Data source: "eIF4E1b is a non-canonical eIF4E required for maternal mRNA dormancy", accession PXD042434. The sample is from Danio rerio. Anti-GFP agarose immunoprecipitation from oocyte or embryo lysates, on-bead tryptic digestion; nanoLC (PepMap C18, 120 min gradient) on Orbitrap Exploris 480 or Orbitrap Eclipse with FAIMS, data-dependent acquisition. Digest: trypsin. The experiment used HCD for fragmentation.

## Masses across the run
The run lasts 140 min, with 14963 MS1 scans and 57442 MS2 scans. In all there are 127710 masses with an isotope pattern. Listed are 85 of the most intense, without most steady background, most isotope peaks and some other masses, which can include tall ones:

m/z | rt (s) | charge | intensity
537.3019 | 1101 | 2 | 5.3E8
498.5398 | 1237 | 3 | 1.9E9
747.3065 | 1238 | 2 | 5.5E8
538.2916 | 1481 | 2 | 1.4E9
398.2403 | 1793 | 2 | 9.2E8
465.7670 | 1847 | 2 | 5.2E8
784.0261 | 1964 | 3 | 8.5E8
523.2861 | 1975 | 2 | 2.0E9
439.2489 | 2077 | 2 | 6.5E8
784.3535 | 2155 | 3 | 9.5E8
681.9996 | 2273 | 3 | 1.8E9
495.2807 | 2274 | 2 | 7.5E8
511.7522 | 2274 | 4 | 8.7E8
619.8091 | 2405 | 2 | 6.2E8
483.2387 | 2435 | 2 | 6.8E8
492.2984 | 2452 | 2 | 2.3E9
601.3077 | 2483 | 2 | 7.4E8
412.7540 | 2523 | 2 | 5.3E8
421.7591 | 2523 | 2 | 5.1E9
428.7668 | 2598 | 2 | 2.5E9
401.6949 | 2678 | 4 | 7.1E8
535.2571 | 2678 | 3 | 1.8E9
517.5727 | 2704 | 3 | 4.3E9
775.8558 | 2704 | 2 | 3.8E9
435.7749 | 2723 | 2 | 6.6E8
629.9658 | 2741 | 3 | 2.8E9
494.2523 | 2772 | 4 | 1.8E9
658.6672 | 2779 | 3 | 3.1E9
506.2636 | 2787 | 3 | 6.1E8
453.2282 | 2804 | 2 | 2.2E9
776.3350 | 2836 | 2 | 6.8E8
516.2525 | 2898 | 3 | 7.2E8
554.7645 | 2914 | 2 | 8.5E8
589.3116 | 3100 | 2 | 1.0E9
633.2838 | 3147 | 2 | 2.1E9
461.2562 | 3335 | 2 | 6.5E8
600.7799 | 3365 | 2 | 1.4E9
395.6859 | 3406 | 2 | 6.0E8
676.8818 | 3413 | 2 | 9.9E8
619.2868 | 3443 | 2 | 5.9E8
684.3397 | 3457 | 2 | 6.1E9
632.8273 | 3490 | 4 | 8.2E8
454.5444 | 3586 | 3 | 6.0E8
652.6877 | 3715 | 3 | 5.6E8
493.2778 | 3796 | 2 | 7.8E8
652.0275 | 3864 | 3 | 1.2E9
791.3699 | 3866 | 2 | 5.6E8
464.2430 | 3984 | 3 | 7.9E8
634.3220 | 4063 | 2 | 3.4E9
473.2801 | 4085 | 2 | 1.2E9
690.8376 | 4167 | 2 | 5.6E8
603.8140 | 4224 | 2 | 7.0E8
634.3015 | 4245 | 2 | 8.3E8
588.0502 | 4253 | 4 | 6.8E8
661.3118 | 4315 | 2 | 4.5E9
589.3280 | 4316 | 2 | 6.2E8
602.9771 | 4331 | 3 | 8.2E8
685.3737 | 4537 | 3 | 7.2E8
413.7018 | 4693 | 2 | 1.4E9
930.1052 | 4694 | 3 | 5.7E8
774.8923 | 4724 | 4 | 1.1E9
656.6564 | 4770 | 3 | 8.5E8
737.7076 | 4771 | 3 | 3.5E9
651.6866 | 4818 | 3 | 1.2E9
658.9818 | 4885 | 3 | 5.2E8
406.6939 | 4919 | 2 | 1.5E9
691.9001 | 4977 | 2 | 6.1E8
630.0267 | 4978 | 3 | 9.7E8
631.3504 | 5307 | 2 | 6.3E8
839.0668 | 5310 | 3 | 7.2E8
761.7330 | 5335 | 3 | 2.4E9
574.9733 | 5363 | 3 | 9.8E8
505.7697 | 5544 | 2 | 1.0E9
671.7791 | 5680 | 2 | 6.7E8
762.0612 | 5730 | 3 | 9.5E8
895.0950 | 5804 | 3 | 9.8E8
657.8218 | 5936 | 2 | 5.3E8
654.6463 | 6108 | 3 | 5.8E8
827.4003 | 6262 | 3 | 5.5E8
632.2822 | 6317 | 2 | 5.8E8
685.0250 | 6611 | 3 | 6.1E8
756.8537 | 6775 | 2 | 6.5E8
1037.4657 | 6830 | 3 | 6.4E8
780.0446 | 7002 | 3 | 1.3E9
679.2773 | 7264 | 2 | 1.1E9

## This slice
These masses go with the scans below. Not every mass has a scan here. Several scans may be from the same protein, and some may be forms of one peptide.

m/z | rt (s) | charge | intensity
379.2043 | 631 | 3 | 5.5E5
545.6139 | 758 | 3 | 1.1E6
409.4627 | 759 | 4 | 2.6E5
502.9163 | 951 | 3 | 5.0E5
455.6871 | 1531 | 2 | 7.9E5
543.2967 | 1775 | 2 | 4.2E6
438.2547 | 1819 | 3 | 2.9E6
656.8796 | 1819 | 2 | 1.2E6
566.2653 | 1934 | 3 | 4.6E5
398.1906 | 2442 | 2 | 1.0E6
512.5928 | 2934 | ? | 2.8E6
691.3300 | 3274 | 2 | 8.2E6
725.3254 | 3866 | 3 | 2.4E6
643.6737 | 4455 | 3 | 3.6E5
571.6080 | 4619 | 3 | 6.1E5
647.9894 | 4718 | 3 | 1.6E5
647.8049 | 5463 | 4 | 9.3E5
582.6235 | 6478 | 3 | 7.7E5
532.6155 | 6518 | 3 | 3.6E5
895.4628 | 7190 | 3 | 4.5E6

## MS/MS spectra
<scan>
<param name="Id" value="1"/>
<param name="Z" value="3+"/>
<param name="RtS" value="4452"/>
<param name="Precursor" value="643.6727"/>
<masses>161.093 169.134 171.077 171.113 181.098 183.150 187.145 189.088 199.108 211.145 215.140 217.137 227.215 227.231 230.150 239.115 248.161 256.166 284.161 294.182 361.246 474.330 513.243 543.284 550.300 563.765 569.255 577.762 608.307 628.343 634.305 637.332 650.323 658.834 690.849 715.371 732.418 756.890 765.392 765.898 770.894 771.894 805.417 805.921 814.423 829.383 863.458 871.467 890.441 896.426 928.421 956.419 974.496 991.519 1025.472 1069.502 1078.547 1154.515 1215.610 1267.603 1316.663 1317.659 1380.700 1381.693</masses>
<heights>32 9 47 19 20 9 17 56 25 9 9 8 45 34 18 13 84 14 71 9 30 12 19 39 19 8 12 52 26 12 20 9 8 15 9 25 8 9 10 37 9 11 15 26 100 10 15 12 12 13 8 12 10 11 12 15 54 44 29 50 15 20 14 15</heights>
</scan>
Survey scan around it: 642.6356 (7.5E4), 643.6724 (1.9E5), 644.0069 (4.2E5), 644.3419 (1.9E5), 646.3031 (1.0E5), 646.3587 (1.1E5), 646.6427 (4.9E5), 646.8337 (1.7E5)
Ions assigned: 161.093 (a2), 171.077 (b2-H2O), 171.113 (int(PT-CO)), 181.098 (int(PT-H2O)), 183.150 (int(IP-CO)), 187.145 (int(TI-CO)), 189.088 (b2), 199.108 (int(PT)), 211.145 (int(IP)), 215.140 (int(TI)), 230.150 (y2-H2O), 239.115 (int(TH)), 248.161 (y2), 284.161 (b3-H2O), 361.246 (y3), 474.330 (y4), 543.284 (y14+++), 550.300 (int(PTLTH)), 608.307 (y10++), 637.332 (int(PTLTHS)), 650.323 (y11-NH3++), 658.834 (y11++), 715.371 (y12++), 732.418 (y6), 756.890 (y13-H2O++), 765.898 (y13++), 805.417 (y14-H2O++), 805.921 (y14-H2O++ isotope), 814.423 (y14++), 863.458 (y7), 974.496 (y8-NH3), 991.519 (y8), 1078.547 (y9), 1215.610 (y10), 1316.663 (y11), 1317.659 (y11 isotope)
Possible identities:
  STIPTLTHSQMEEIITK | 99%
Protein: TBC1 domain family member 4 (tbc1d4, A0A8M1RM25)

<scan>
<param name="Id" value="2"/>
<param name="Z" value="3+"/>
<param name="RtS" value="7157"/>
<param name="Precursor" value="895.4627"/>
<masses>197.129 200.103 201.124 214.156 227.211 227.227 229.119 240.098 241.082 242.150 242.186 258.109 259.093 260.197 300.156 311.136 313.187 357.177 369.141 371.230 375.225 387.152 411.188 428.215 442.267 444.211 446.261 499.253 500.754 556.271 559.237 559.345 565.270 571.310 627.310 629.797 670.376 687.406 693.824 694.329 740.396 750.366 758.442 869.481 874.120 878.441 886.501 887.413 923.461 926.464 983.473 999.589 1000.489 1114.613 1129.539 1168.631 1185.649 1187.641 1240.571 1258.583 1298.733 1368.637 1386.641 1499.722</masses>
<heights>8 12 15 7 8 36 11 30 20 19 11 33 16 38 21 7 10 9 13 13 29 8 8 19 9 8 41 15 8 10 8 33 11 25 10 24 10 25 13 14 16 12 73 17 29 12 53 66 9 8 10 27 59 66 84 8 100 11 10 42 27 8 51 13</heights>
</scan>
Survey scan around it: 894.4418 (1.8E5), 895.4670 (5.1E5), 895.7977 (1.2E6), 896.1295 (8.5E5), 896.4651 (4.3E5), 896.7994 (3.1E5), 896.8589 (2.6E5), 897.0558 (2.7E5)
Ions assigned: no ion series assigned
Possible identities: none found

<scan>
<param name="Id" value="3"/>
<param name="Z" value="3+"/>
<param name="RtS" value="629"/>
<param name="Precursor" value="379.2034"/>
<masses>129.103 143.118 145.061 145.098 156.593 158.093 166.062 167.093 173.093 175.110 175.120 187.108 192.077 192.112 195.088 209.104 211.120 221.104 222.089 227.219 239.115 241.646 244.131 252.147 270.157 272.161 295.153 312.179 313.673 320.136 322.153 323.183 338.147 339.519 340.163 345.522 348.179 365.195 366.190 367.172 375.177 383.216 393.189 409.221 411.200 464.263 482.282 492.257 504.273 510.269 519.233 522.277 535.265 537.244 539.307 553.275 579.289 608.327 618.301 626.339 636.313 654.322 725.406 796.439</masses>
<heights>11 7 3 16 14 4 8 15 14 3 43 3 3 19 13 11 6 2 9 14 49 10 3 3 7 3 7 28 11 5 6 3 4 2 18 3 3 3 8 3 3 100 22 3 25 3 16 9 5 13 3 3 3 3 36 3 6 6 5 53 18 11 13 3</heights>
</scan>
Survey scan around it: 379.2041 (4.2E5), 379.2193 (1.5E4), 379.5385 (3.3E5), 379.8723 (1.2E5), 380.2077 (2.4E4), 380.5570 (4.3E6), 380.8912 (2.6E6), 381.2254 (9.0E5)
Ions assigned: 145.061 (int(SG)), 145.098 (int(TA-CO)), 156.593 (y2++), 158.093 (y1-NH3), 173.093 (int(TA)), 175.120 (y1), 187.108 (int(VS)), 192.112 (y3++), 209.104 (int(AH)), 211.120 (a2), 221.104 (b2-H2O), 239.115 (b2), 241.646 (y4++), 244.131 (int(VSG)), 270.157 (y5++), 272.161 (int(TAV)), 295.153 (y2-NH3), 312.179 (y2), 313.673 (y6++), 322.153 (b3-H2O), 340.163 (b3), 345.522 (y10+++), 365.195 (int(GVAH)), 366.190 (y3-NH3), 383.216 (y3), 393.189 (b4-H2O), 409.221 (int(HTAV)), 411.200 (b4), 482.282 (y4), 492.257 (b5-H2O), 510.269 (b5), 522.277 (y5-NH3), 539.307 (y5), 579.289 (b6-H2O), 608.327 (y6-H2O), 626.339 (y6), 636.313 (b7-H2O), 654.322 (b7), 725.406 (y7), 796.439 (y8)
Possible identities:
  THTAVSGVAHR | 99%
Protein: Propionyl-CoA carboxylase beta chain, mitochondrial (pccb, Q6NWC8)

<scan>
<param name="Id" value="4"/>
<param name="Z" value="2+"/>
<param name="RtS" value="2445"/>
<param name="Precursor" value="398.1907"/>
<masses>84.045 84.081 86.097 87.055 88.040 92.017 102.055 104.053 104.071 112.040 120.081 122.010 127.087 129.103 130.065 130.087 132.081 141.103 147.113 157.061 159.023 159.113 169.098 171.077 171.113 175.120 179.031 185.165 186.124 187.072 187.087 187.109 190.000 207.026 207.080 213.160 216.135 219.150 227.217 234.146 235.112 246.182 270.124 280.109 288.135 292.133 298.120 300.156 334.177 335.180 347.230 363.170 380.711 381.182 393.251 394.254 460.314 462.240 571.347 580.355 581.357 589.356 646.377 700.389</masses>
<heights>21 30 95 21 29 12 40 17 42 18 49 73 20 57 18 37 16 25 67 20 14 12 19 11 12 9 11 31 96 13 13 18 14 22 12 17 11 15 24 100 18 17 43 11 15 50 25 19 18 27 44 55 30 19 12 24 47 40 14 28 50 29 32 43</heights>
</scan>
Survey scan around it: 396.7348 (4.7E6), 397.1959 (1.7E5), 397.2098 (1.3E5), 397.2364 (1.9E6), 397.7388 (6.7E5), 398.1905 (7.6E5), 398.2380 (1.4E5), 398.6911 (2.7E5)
Ions assigned: 84.045 (Imm-E-H2O), 84.081 (Imm-K-NH3), 86.097 (Imm-L/I), 102.055 (Imm-E), 122.010 (a1), 129.103 (y1-H2O), 130.087 (y1-NH3), 147.113 (y1), 179.031 (a2), 207.026 (b2), 216.135 (y2-H2O), 234.146 (y2), 300.156 (int(GEL)), 347.230 (y3), 460.314 (y4), 571.347 (y5-H2O), 589.356 (y5), 646.377 (y6)
Possible identities:
  C[+45.9877]GELLSK | 90%
Protein: 26S proteasome non-ATPase regulatory subunit 8 (psmd8, Q6IQH4)

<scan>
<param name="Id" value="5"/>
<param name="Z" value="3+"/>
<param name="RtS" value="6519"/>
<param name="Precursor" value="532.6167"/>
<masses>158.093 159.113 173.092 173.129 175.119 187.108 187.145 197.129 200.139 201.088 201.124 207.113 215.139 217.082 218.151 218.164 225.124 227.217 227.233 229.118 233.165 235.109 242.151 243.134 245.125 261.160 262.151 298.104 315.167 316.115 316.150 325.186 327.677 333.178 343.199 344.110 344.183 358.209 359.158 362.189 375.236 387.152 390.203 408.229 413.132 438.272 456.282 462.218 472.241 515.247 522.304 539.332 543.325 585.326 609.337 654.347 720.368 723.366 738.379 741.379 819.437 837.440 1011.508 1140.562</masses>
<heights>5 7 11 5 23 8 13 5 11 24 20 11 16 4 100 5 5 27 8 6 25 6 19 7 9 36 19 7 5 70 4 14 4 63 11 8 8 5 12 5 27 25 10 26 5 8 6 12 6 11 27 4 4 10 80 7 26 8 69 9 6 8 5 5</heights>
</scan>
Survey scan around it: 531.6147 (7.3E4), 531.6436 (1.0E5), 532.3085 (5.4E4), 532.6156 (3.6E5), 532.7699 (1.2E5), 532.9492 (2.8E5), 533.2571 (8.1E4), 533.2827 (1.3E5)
Ions assigned: 158.093 (y1-NH3), 175.119 (y1), 225.124 (b2-NH3), 242.151 (b2), 245.125 (y2-NH3), 262.151 (y2), 316.150 (int(SVE)), 325.186 (b3-H2O), 343.199 (b3), 344.183 (int(TLE)), 358.209 (y3-NH3), 375.236 (y3), 438.272 (b4-H2O), 456.282 (b4), 472.241 (int(QTLE)), 522.304 (y4), 585.326 (b5), 609.337 (y5), 654.347 (b6-H2O), 720.368 (y6-H2O), 738.379 (y6), 741.379 (b7-H2O), 819.437 (y7-H2O), 837.440 (y7), 1011.508 (y9), 1140.562 (y10)
Possible identities:
  IQTLESSVESFLSR | 99%
Protein: TBC1 domain family member 4 (tbc1d4, A0A8M1RM25)

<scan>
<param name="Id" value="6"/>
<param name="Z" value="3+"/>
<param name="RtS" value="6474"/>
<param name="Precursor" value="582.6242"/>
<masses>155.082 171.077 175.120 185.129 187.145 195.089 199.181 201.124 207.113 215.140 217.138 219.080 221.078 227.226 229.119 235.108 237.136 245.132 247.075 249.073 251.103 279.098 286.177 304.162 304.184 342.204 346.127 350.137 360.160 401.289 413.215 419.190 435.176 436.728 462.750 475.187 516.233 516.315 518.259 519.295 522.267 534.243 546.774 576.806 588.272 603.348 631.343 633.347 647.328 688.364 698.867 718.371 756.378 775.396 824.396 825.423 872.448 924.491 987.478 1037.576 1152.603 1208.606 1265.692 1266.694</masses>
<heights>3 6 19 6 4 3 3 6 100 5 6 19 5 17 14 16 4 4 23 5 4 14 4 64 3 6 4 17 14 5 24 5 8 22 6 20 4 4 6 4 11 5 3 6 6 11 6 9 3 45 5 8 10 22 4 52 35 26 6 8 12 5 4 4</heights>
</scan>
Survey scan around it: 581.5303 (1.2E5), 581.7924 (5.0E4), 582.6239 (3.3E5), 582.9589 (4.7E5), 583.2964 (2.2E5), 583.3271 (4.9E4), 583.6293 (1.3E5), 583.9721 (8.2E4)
Ions assigned: 175.120 (y1), 195.089 (int(HG)), 201.124 (int(LD-CO)), 207.113 (a2), 217.138 (int(ML-CO)), 219.080 (int(DM-CO)), 229.119 (int(LD)), 235.108 (b2), 237.136 (int(VH)), 245.132 (int(ML)), 247.075 (int(DM)), 251.103 (int(YD-CO)), 279.098 (int(YD)), 304.162 (y2), 342.204 (int(LDI)), 350.137 (b3), 360.160 (int(DML)), 413.215 (y7++), 419.190 (y3), 462.750 (y8++), 475.187 (int(DMLD)), 518.259 (y4), 519.295 (y9++), 576.806 (y10++), 631.343 (y5), 633.347 (y11++), 688.364 (y6), 698.867 (y12++), 756.378 (y13++), 825.423 (y7), 924.491 (y8), 1037.576 (y9), 1152.603 (y10), 1265.692 (y11), 1266.694 (y11 isotope)
Possible identities:
  AYDMLDIVHGIVDER | 99%
Protein: Propionyl-CoA carboxylase beta chain, mitochondrial (pccb, Q6NWC8)

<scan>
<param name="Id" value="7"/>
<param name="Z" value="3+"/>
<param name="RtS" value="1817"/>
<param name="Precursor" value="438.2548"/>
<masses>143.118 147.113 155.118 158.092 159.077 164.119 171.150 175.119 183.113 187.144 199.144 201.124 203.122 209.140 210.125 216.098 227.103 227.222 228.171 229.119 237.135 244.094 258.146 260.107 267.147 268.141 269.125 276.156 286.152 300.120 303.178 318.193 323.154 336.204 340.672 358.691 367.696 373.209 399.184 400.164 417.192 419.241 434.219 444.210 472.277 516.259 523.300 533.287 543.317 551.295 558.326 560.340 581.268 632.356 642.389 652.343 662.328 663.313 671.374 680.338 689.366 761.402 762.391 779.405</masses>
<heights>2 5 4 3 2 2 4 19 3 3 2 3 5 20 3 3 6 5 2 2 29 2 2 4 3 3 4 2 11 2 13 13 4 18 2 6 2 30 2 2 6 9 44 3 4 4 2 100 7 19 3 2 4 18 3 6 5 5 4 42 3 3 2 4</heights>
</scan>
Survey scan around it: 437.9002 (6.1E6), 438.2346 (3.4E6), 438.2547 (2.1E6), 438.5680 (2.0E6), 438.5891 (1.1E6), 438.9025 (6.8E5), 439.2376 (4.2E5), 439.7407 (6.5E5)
Ions assigned: 147.113 (y1), 155.118 (b3-H2O++), 228.171 (b2), 258.146 (y2-H2O), 276.156 (y2), 373.209 (y3), 472.277 (y4), 543.317 (b5), 642.389 (y6), 671.374 (b6)
Possible identities:
  VKVESQVAVPEK | 90%
Protein: Core histone macro-H2A.2 isoform X1 (macroh2a2, A0AC58H129)
Another precursor seems to contribute: HVVTNEVVMQR, 3+, precursor 437.90. Ions: 175.119 (y1), 237.135 (b2), 303.178 (y2), 336.204 (b3), 434.219 (y3), 533.287 (y4), 551.295 (b5), 632.356 (y5), 680.338 (b6), 761.402 (y6), 779.405 (b7)

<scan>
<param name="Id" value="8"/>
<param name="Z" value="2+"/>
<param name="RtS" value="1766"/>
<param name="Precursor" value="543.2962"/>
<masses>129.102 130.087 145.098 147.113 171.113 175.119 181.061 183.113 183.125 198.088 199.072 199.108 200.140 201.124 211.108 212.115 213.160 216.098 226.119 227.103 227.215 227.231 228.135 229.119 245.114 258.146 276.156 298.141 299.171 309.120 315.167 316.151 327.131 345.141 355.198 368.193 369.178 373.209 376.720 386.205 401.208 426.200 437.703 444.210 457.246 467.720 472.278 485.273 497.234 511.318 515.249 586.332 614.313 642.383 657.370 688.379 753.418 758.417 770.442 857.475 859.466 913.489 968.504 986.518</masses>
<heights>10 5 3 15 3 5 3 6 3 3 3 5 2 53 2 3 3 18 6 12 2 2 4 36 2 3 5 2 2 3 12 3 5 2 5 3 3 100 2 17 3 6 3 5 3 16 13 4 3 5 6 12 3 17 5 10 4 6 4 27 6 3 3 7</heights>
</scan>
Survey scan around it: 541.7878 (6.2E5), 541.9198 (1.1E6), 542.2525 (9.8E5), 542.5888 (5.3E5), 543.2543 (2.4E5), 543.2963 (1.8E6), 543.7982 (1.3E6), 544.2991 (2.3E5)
Against scan 7, this peptide measures about 227.16 Da lighter. Recurring here: that scan's y1, y2, y3, y4 and y6. Shifted by that mass: that scan's b5 to 316.151 (b3 here), b6 to 444.210 (b4 here).
Ions assigned: 129.102 (y1-H2O), 130.087 (y1-NH3), 147.113 (y1), 171.113 (int(VA)), 198.088 (int(SQ-H2O)), 199.108 (int(PE-CO)), 200.140 (int(QV-CO)), 201.124 (a2), 211.108 (b2-H2O), 216.098 (int(SQ)), 227.103 (int(PE)), 228.135 (int(QV)), 229.119 (b2), 258.146 (y2-H2O), 276.156 (y2), 298.141 (b3-H2O), 299.171 (int(QVA)), 315.167 (int(SQV)), 316.151 (b3), 327.131 (int(ESQ-H2O)), 345.141 (int(ESQ)), 355.198 (y3-H2O), 373.209 (y3), 376.720 (y7-H2O++), 386.205 (int(SQVA)), 426.200 (b4-H2O), 444.210 (b4), 472.278 (y4), 614.313 (b6), 642.383 (y6), 753.418 (y7-NH3), 770.442 (y7), 857.475 (y8), 968.504 (y9-H2O), 986.518 (y9)
Possible identities:
  VESQVAVPEK | 98%
Protein: Core histone macro-H2A.2 isoform X1 (macroh2a2, A0AC58H129)

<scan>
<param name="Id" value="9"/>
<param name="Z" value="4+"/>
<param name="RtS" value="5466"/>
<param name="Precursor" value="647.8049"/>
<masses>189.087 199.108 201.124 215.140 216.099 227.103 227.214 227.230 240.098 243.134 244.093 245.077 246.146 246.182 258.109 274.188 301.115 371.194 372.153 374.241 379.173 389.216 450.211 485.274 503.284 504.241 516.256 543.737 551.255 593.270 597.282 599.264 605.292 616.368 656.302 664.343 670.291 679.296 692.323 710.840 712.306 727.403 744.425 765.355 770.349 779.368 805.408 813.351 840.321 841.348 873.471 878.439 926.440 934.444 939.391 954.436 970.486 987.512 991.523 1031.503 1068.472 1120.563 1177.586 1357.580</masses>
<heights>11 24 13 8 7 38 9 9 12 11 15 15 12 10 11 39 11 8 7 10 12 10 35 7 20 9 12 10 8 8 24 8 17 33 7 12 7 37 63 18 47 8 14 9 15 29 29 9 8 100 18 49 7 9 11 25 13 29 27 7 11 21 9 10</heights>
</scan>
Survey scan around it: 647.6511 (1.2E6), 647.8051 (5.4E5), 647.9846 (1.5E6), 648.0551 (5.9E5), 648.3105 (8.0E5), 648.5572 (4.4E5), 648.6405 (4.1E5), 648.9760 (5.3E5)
Ions assigned: no ion series assigned
Possible identities: no peptide assigned

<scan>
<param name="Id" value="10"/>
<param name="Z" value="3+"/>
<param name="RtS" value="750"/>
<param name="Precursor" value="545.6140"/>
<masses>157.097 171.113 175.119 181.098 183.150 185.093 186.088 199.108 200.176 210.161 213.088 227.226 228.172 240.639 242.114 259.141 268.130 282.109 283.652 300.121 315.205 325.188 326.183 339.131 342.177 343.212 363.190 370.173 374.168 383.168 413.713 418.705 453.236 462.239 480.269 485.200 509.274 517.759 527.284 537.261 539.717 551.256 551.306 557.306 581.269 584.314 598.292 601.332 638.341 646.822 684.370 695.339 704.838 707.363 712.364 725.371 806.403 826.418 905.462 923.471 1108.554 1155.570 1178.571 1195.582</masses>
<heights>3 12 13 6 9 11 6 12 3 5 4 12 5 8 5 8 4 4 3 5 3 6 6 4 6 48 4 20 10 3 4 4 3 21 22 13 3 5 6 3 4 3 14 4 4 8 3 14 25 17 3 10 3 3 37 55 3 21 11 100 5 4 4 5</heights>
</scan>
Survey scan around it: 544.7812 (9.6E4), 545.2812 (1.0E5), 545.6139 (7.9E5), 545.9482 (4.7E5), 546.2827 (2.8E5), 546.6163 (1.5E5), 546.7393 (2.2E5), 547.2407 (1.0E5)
Ions assigned: 157.097 (int(PS-CO)), 171.113 (int(PT-CO)), 175.119 (y1), 181.098 (int(PT-H2O)), 185.093 (int(PS)), 186.088 (int(GQ)), 199.108 (int(PT)), 200.176 (a2), 210.161 (b2-H2O), 213.088 (int(DP)), 228.172 (b2), 240.639 (y4++), 242.114 (int(PSG)), 282.109 (int(DPS-H2O)), 283.652 (b6-H2O++), 300.121 (int(DPS)), 315.205 (a3), 325.188 (b3-H2O), 326.183 (y3-NH3), 343.212 (y3), 363.190 (y7++), 370.173 (int(PSGQ)), 383.168 (int(SSAH)), 413.713 (y8++), 453.236 (y9-H2O++), 462.239 (y9++), 480.269 (y4), 509.274 (b5-H2O), 517.759 (y10-NH3++), 527.284 (b5), 551.306 (y5), 581.269 (int(PTSSAH)), 598.292 (y12++), 638.341 (y6), 646.822 (b13++), 684.370 (a7), 695.339 (b14++), 707.363 (y7-H2O), 712.364 (b7), 725.371 (y7), 826.418 (y8), 905.462 (y9-H2O), 923.471 (y9), 1108.554 (y11), 1155.570 (b12), 1195.582 (y12)
Possible identities:
  KVDPSGQPTSSAHPAR | 99%
Protein: H/ACA ribonucleoprotein complex subunit 3 (nop10, Q6DRH5)

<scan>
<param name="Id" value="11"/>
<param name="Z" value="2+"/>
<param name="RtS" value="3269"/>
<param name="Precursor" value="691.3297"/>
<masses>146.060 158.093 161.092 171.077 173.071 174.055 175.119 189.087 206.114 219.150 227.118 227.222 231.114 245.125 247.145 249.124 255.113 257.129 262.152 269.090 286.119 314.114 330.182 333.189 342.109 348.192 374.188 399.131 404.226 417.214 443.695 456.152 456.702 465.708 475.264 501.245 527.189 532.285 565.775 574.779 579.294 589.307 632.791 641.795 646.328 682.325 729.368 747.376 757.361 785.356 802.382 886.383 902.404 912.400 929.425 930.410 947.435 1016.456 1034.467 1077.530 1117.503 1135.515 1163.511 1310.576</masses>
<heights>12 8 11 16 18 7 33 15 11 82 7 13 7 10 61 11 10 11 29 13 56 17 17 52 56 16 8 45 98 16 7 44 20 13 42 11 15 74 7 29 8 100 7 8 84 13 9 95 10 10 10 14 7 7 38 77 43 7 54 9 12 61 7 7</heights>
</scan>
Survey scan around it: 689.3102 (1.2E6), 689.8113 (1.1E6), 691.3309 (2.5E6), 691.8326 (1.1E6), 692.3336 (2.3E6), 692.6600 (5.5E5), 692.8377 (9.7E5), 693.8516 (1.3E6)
Ions assigned: no ion series assigned
Possible identities: none found

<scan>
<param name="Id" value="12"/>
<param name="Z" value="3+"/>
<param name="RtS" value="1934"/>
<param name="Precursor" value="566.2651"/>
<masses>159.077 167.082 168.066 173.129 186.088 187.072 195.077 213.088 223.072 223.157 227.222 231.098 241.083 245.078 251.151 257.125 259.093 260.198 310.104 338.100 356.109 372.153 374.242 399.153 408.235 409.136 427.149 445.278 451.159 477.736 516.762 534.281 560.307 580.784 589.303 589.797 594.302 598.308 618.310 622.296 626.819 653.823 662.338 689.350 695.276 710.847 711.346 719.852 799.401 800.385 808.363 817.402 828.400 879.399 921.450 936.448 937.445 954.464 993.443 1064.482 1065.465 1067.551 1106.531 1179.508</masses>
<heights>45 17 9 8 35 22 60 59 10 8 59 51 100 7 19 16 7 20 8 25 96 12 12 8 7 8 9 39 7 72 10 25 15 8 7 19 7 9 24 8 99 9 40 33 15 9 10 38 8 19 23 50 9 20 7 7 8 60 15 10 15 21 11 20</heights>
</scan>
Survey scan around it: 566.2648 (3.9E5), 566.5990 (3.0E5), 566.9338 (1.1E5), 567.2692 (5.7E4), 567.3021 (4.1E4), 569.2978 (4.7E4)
Ions assigned: 159.077 (int(DA-CO)), 186.088 (int(GQ)), 187.072 (int(DA)), 223.157 (int(LH-CO)), 231.098 (a2), 241.083 (b2-H2O), 245.078 (int(ED)), 251.151 (int(LH)), 257.125 (int(AGQ)), 259.093 (b2), 260.198 (y2), 356.109 (b3-H2O), 372.153 (int(DAGQ)), 374.242 (y3), 427.149 (b4-H2O), 445.278 (y4), 477.736 (y8++), 534.281 (y9++), 560.307 (y5), 589.303 (y10-H2O++), 589.797 (y10-NH3++), 598.308 (y10++), 618.310 (y11-NH3++), 626.819 (y11++), 653.823 (y12-NH3++), 662.338 (y12++), 689.350 (y6), 710.847 (y13-H2O++), 711.346 (y13-H2O++ isotope), 719.852 (y13++), 799.401 (y7-H2O), 800.385 (y7-NH3), 817.402 (y7), 936.448 (y8-H2O), 937.445 (y8-NH3), 954.464 (y8), 1067.551 (y9)
Possible identities:
  EEDAGQLHQEDANIK | 99%
Protein: tRNA (guanine(27)-N(2))-dimethyltransferase (trmt1l, A0A8N7TEL4)

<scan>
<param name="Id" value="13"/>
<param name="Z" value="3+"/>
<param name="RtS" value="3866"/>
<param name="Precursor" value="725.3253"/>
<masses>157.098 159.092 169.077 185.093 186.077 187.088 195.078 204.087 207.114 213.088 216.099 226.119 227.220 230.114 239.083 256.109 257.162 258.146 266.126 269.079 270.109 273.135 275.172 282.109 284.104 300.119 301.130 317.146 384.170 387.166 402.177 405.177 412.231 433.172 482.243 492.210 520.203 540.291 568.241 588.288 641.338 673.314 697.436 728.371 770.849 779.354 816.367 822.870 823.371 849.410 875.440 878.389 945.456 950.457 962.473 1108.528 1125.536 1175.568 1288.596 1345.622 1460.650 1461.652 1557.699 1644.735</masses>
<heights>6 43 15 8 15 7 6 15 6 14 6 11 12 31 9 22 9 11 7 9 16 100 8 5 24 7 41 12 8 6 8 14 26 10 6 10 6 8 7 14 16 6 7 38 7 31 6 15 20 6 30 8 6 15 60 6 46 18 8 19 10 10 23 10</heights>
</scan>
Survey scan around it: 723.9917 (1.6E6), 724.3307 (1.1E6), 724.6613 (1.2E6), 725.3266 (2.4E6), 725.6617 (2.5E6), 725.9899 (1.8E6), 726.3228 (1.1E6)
Ions assigned: 157.098 (int(SP-CO)), 159.092 (Imm-W), 185.093 (int(SP)), 213.088 (int(PD)), 216.099 (int(QS)), 230.114 (int(TQ)), 257.162 (y2-H2O), 258.146 (y2-NH3), 266.126 (int(QH)), 270.109 (int(PDG)), 273.135 (a2), 275.172 (y2), 282.109 (int(SPD-H2O)), 284.104 (b2-NH3), 300.119 (int(SPD)), 301.130 (b2), 317.146 (int(TQS)), 384.170 (b3-H2O), 402.177 (b3), 412.231 (y3), 433.172 (int(PDGY)), 540.291 (y4), 641.338 (y5), 673.314 (y11++), 728.371 (y6), 770.849 (y13-NH3++), 779.354 (y13++), 822.870 (y14++), 823.371 (y14++ isotope), 875.440 (y7), 878.389 (y15-NH3++), 962.473 (y8), 1125.536 (y9), 1288.596 (y10), 1345.622 (y11), 1460.650 (y12), 1461.652 (y12 isotope), 1557.699 (y13), 1644.735 (y14)
Possible identities:
  NWTQSPDGYYSFSTQHQK | 99%
Protein: 26S proteasome non-ATPase regulatory subunit 8 (psmd8, Q6IQH4)

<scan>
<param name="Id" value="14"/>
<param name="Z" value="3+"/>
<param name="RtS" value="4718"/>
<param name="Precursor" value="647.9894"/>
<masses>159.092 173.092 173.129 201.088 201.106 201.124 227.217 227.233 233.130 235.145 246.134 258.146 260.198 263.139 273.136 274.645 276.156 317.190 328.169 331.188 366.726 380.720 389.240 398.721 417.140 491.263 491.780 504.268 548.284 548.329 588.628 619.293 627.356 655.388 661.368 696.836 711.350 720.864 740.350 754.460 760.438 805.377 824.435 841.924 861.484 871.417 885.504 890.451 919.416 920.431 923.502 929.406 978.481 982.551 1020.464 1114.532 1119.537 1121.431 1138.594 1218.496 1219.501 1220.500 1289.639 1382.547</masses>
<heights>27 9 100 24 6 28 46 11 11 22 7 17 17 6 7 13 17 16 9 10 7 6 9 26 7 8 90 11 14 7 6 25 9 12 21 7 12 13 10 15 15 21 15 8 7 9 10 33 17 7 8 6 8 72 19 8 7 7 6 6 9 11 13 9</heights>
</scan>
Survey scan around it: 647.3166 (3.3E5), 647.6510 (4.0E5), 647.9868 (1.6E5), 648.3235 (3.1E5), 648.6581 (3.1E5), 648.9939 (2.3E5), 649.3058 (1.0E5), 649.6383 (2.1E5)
Ions assigned: no ion series assigned
Possible identities: unidentified

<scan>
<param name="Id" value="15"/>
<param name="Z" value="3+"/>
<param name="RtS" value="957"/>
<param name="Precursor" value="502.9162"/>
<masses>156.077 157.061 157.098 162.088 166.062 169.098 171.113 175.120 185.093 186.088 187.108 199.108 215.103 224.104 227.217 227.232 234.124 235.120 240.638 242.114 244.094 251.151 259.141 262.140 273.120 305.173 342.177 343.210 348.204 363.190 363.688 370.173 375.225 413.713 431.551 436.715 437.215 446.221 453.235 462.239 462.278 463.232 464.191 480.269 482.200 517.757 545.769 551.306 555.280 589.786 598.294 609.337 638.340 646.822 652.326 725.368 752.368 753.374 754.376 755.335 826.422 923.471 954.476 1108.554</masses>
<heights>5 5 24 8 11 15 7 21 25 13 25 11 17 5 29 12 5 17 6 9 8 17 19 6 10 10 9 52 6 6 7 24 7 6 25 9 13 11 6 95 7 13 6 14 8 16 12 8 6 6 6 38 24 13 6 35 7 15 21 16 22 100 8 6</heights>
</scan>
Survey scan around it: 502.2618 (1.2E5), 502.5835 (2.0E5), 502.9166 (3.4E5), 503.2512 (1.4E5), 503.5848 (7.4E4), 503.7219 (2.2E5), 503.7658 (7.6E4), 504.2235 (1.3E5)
Relative to scan 10, this peptide measures about 128.09 Da lighter. Recurring here: that scan's y7, y7++, y8, y8++, y9, y9++, y11 and y12++.
Ions assigned: 157.098 (int(PS-CO)), 169.098 (int(PA)), 171.113 (int(PT-CO)), 175.120 (y1), 185.093 (int(PS)), 186.088 (int(GQ)), 187.108 (a2), 199.108 (int(PT)), 215.103 (b2), 224.104 (int(PSG-H2O)), 235.120 (int(HP)), 240.638 (y4++), 242.114 (int(PSG)), 273.120 (int(SGQ)), 343.210 (y3), 363.190 (y7++), 370.173 (int(PSGQ)), 413.713 (y8++), 431.551 (y13+++), 453.235 (y9-H2O++), 462.239 (y9++), 480.269 (y4), 517.757 (y10-NH3++), 545.769 (y11-H2O++), 551.306 (y5), 589.786 (y12-NH3++), 598.294 (y12++), 638.340 (y6), 646.822 (y13++), 725.368 (y7), 826.422 (y8), 923.471 (y9), 1108.554 (y11)
Possible identities:
  VDPSGQPTSSAHPAR | 99%
Protein: H/ACA ribonucleoprotein complex subunit 3 (nop10, Q6DRH5)

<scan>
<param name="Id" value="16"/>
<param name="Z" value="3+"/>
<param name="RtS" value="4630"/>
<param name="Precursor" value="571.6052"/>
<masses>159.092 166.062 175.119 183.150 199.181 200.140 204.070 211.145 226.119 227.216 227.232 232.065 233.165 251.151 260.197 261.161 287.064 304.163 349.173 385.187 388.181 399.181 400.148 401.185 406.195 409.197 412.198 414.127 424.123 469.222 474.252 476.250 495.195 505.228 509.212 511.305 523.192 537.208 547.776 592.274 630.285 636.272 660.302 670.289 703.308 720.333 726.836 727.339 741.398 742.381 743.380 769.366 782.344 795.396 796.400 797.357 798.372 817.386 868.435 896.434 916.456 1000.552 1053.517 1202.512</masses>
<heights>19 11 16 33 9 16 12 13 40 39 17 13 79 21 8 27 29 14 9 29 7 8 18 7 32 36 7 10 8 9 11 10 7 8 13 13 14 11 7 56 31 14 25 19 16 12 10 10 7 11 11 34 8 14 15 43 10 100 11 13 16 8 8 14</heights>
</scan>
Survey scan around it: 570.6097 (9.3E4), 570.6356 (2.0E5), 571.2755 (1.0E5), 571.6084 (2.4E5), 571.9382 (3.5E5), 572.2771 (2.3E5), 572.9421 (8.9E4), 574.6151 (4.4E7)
Ions assigned: 159.092 (Imm-W), 226.119 (int(PQ)), 233.165 (a2), 251.151 (int(IH)), 261.161 (b2), 287.064 (int(HC[+45.9877])), 349.173 (y3), 388.181 (y4-H2O), 399.181 (b6++), 400.148 (int(IHC[+45.9877])), 406.195 (y4), 409.197 (y7++), 412.198 (int(PQW)), 424.123 (int(HC[+45.9877]H)), 469.222 (int(PQWG)), 511.305 (b4), 523.192 (int(HC[+45.9877]HV)), 537.208 (int(IHC[+45.9877]H)), 592.274 (y5), 660.302 (b5), 670.289 (y11++), 703.308 (y6-NH3), 720.333 (y6), 726.836 (y12++), 727.339 (y12++ isotope), 769.366 (a6), 797.357 (b6), 817.386 (y7), 868.435 (a7), 896.434 (b7), 916.456 (y8), 1053.517 (y9), 1202.512 (y10)
Possible identities:
  FIIHC[+45.9877]HVPQWGSDK | 90%
Protein: Core histone macro-H2A.2 isoform X1 (macroh2a2, A0AC58H129)

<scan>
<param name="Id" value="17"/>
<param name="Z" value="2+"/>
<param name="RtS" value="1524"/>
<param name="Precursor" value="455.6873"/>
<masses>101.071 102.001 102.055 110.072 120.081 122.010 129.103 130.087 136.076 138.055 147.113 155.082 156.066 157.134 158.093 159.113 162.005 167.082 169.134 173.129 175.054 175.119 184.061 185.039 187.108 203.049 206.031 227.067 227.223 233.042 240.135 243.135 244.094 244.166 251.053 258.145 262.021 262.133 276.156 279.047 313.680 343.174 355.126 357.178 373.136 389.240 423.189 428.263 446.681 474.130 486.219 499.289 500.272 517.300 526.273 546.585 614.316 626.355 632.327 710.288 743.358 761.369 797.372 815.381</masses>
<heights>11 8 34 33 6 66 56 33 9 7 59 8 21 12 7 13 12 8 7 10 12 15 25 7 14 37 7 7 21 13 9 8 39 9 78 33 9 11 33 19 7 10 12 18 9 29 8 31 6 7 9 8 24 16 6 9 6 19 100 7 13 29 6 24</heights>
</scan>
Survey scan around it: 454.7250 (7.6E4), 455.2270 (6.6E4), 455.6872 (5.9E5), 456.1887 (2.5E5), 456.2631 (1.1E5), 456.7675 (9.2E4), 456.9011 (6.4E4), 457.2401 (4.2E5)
Ions assigned: 101.071 (Imm-Q), 102.055 (Imm-E), 122.010 (a1), 129.103 (y1-H2O), 130.087 (y1-NH3), 147.113 (y1), 243.135 (int(LE)), 244.094 (int(DQ)), 251.053 (a2), 258.145 (y2-H2O), 276.156 (y2), 279.047 (b2), 355.126 (int(EDQ-H2O)), 357.178 (int(DQL)), 373.136 (int(EDQ)), 389.240 (y3), 446.681 (precursor-H2O++), 486.219 (int(EDQL)), 499.289 (y4-H2O), 500.272 (y4-NH3), 517.300 (y4), 614.316 (y5-H2O), 632.327 (y5), 743.358 (y6-H2O), 761.369 (y6)
Possible identities:
  C[+45.9877]EDQLEK | 90%
Protein: Core histone macro-H2A.2 isoform X1 (macroh2a2, A0AC58H129)

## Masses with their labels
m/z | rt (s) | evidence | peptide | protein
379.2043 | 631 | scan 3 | THTAVSGVAHR | pccb
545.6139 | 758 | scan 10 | KVDPSGQPTSSAHPAR | nop10
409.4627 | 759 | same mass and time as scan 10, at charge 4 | KVDPSGQPTSSAHPAR | nop10
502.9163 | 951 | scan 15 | VDPSGQPTSSAHPAR | nop10
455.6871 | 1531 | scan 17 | C[+45.9877]EDQLEK | macroh2a2
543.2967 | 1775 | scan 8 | VESQVAVPEK | macroh2a2
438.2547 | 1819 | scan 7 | VKVESQVAVPEK | macroh2a2
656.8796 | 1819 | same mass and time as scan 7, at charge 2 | VKVESQVAVPEK | macroh2a2
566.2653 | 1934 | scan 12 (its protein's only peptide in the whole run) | EEDAGQLHQEDANIK | trmt1l (rests on one peptide)
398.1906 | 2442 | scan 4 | C[+45.9877]GELLSK | psmd8
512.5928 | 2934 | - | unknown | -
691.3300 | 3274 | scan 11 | unknown | -
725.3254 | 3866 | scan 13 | NWTQSPDGYYSFSTQHQK | psmd8
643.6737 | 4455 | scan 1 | STIPTLTHSQMEEIITK | tbc1d4
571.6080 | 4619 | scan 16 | FIIHC[+45.9877]HVPQWGSDK | macroh2a2
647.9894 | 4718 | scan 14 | unknown | -
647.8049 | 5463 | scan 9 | unknown | -
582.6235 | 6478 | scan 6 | AYDMLDIVHGIVDER | pccb
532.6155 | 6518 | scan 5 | IQTLESSVESFLSR | tbc1d4
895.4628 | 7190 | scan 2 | unknown | -

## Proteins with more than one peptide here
- Scans 1 and 5: 2 peptides of TBC1 domain family member 4 (tbc1d4, A0A8M1RM25). These scans cover residues 1095-1111 and 1176-1189 of its 1246 residues.
- Scans 3 and 6: 2 peptides of Propionyl-CoA carboxylase beta chain, mitochondrial (pccb, Q6NWC8). These scans cover residues 265-275 and 329-343 of its 557 residues.
- Scans 4 and 13: 2 peptides of 26S proteasome non-ATPase regulatory subunit 8 (psmd8, Q6IQH4). These scans cover residues 29-35 and 224-241 of its 267 residues.
- Scans 7, 8, 16 and 17: 4 peptides of Core histone macro-H2A.2 isoform X1 (macroh2a2, A0AC58H129). These scans cover residues 122-133 and 267-287 of its 367 residues.
- Scans 10 and 15: 2 peptides of H/ACA ribonucleoprotein complex subunit 3 (nop10, Q6DRH5). These scans cover residues 19-34 of its 64 residues.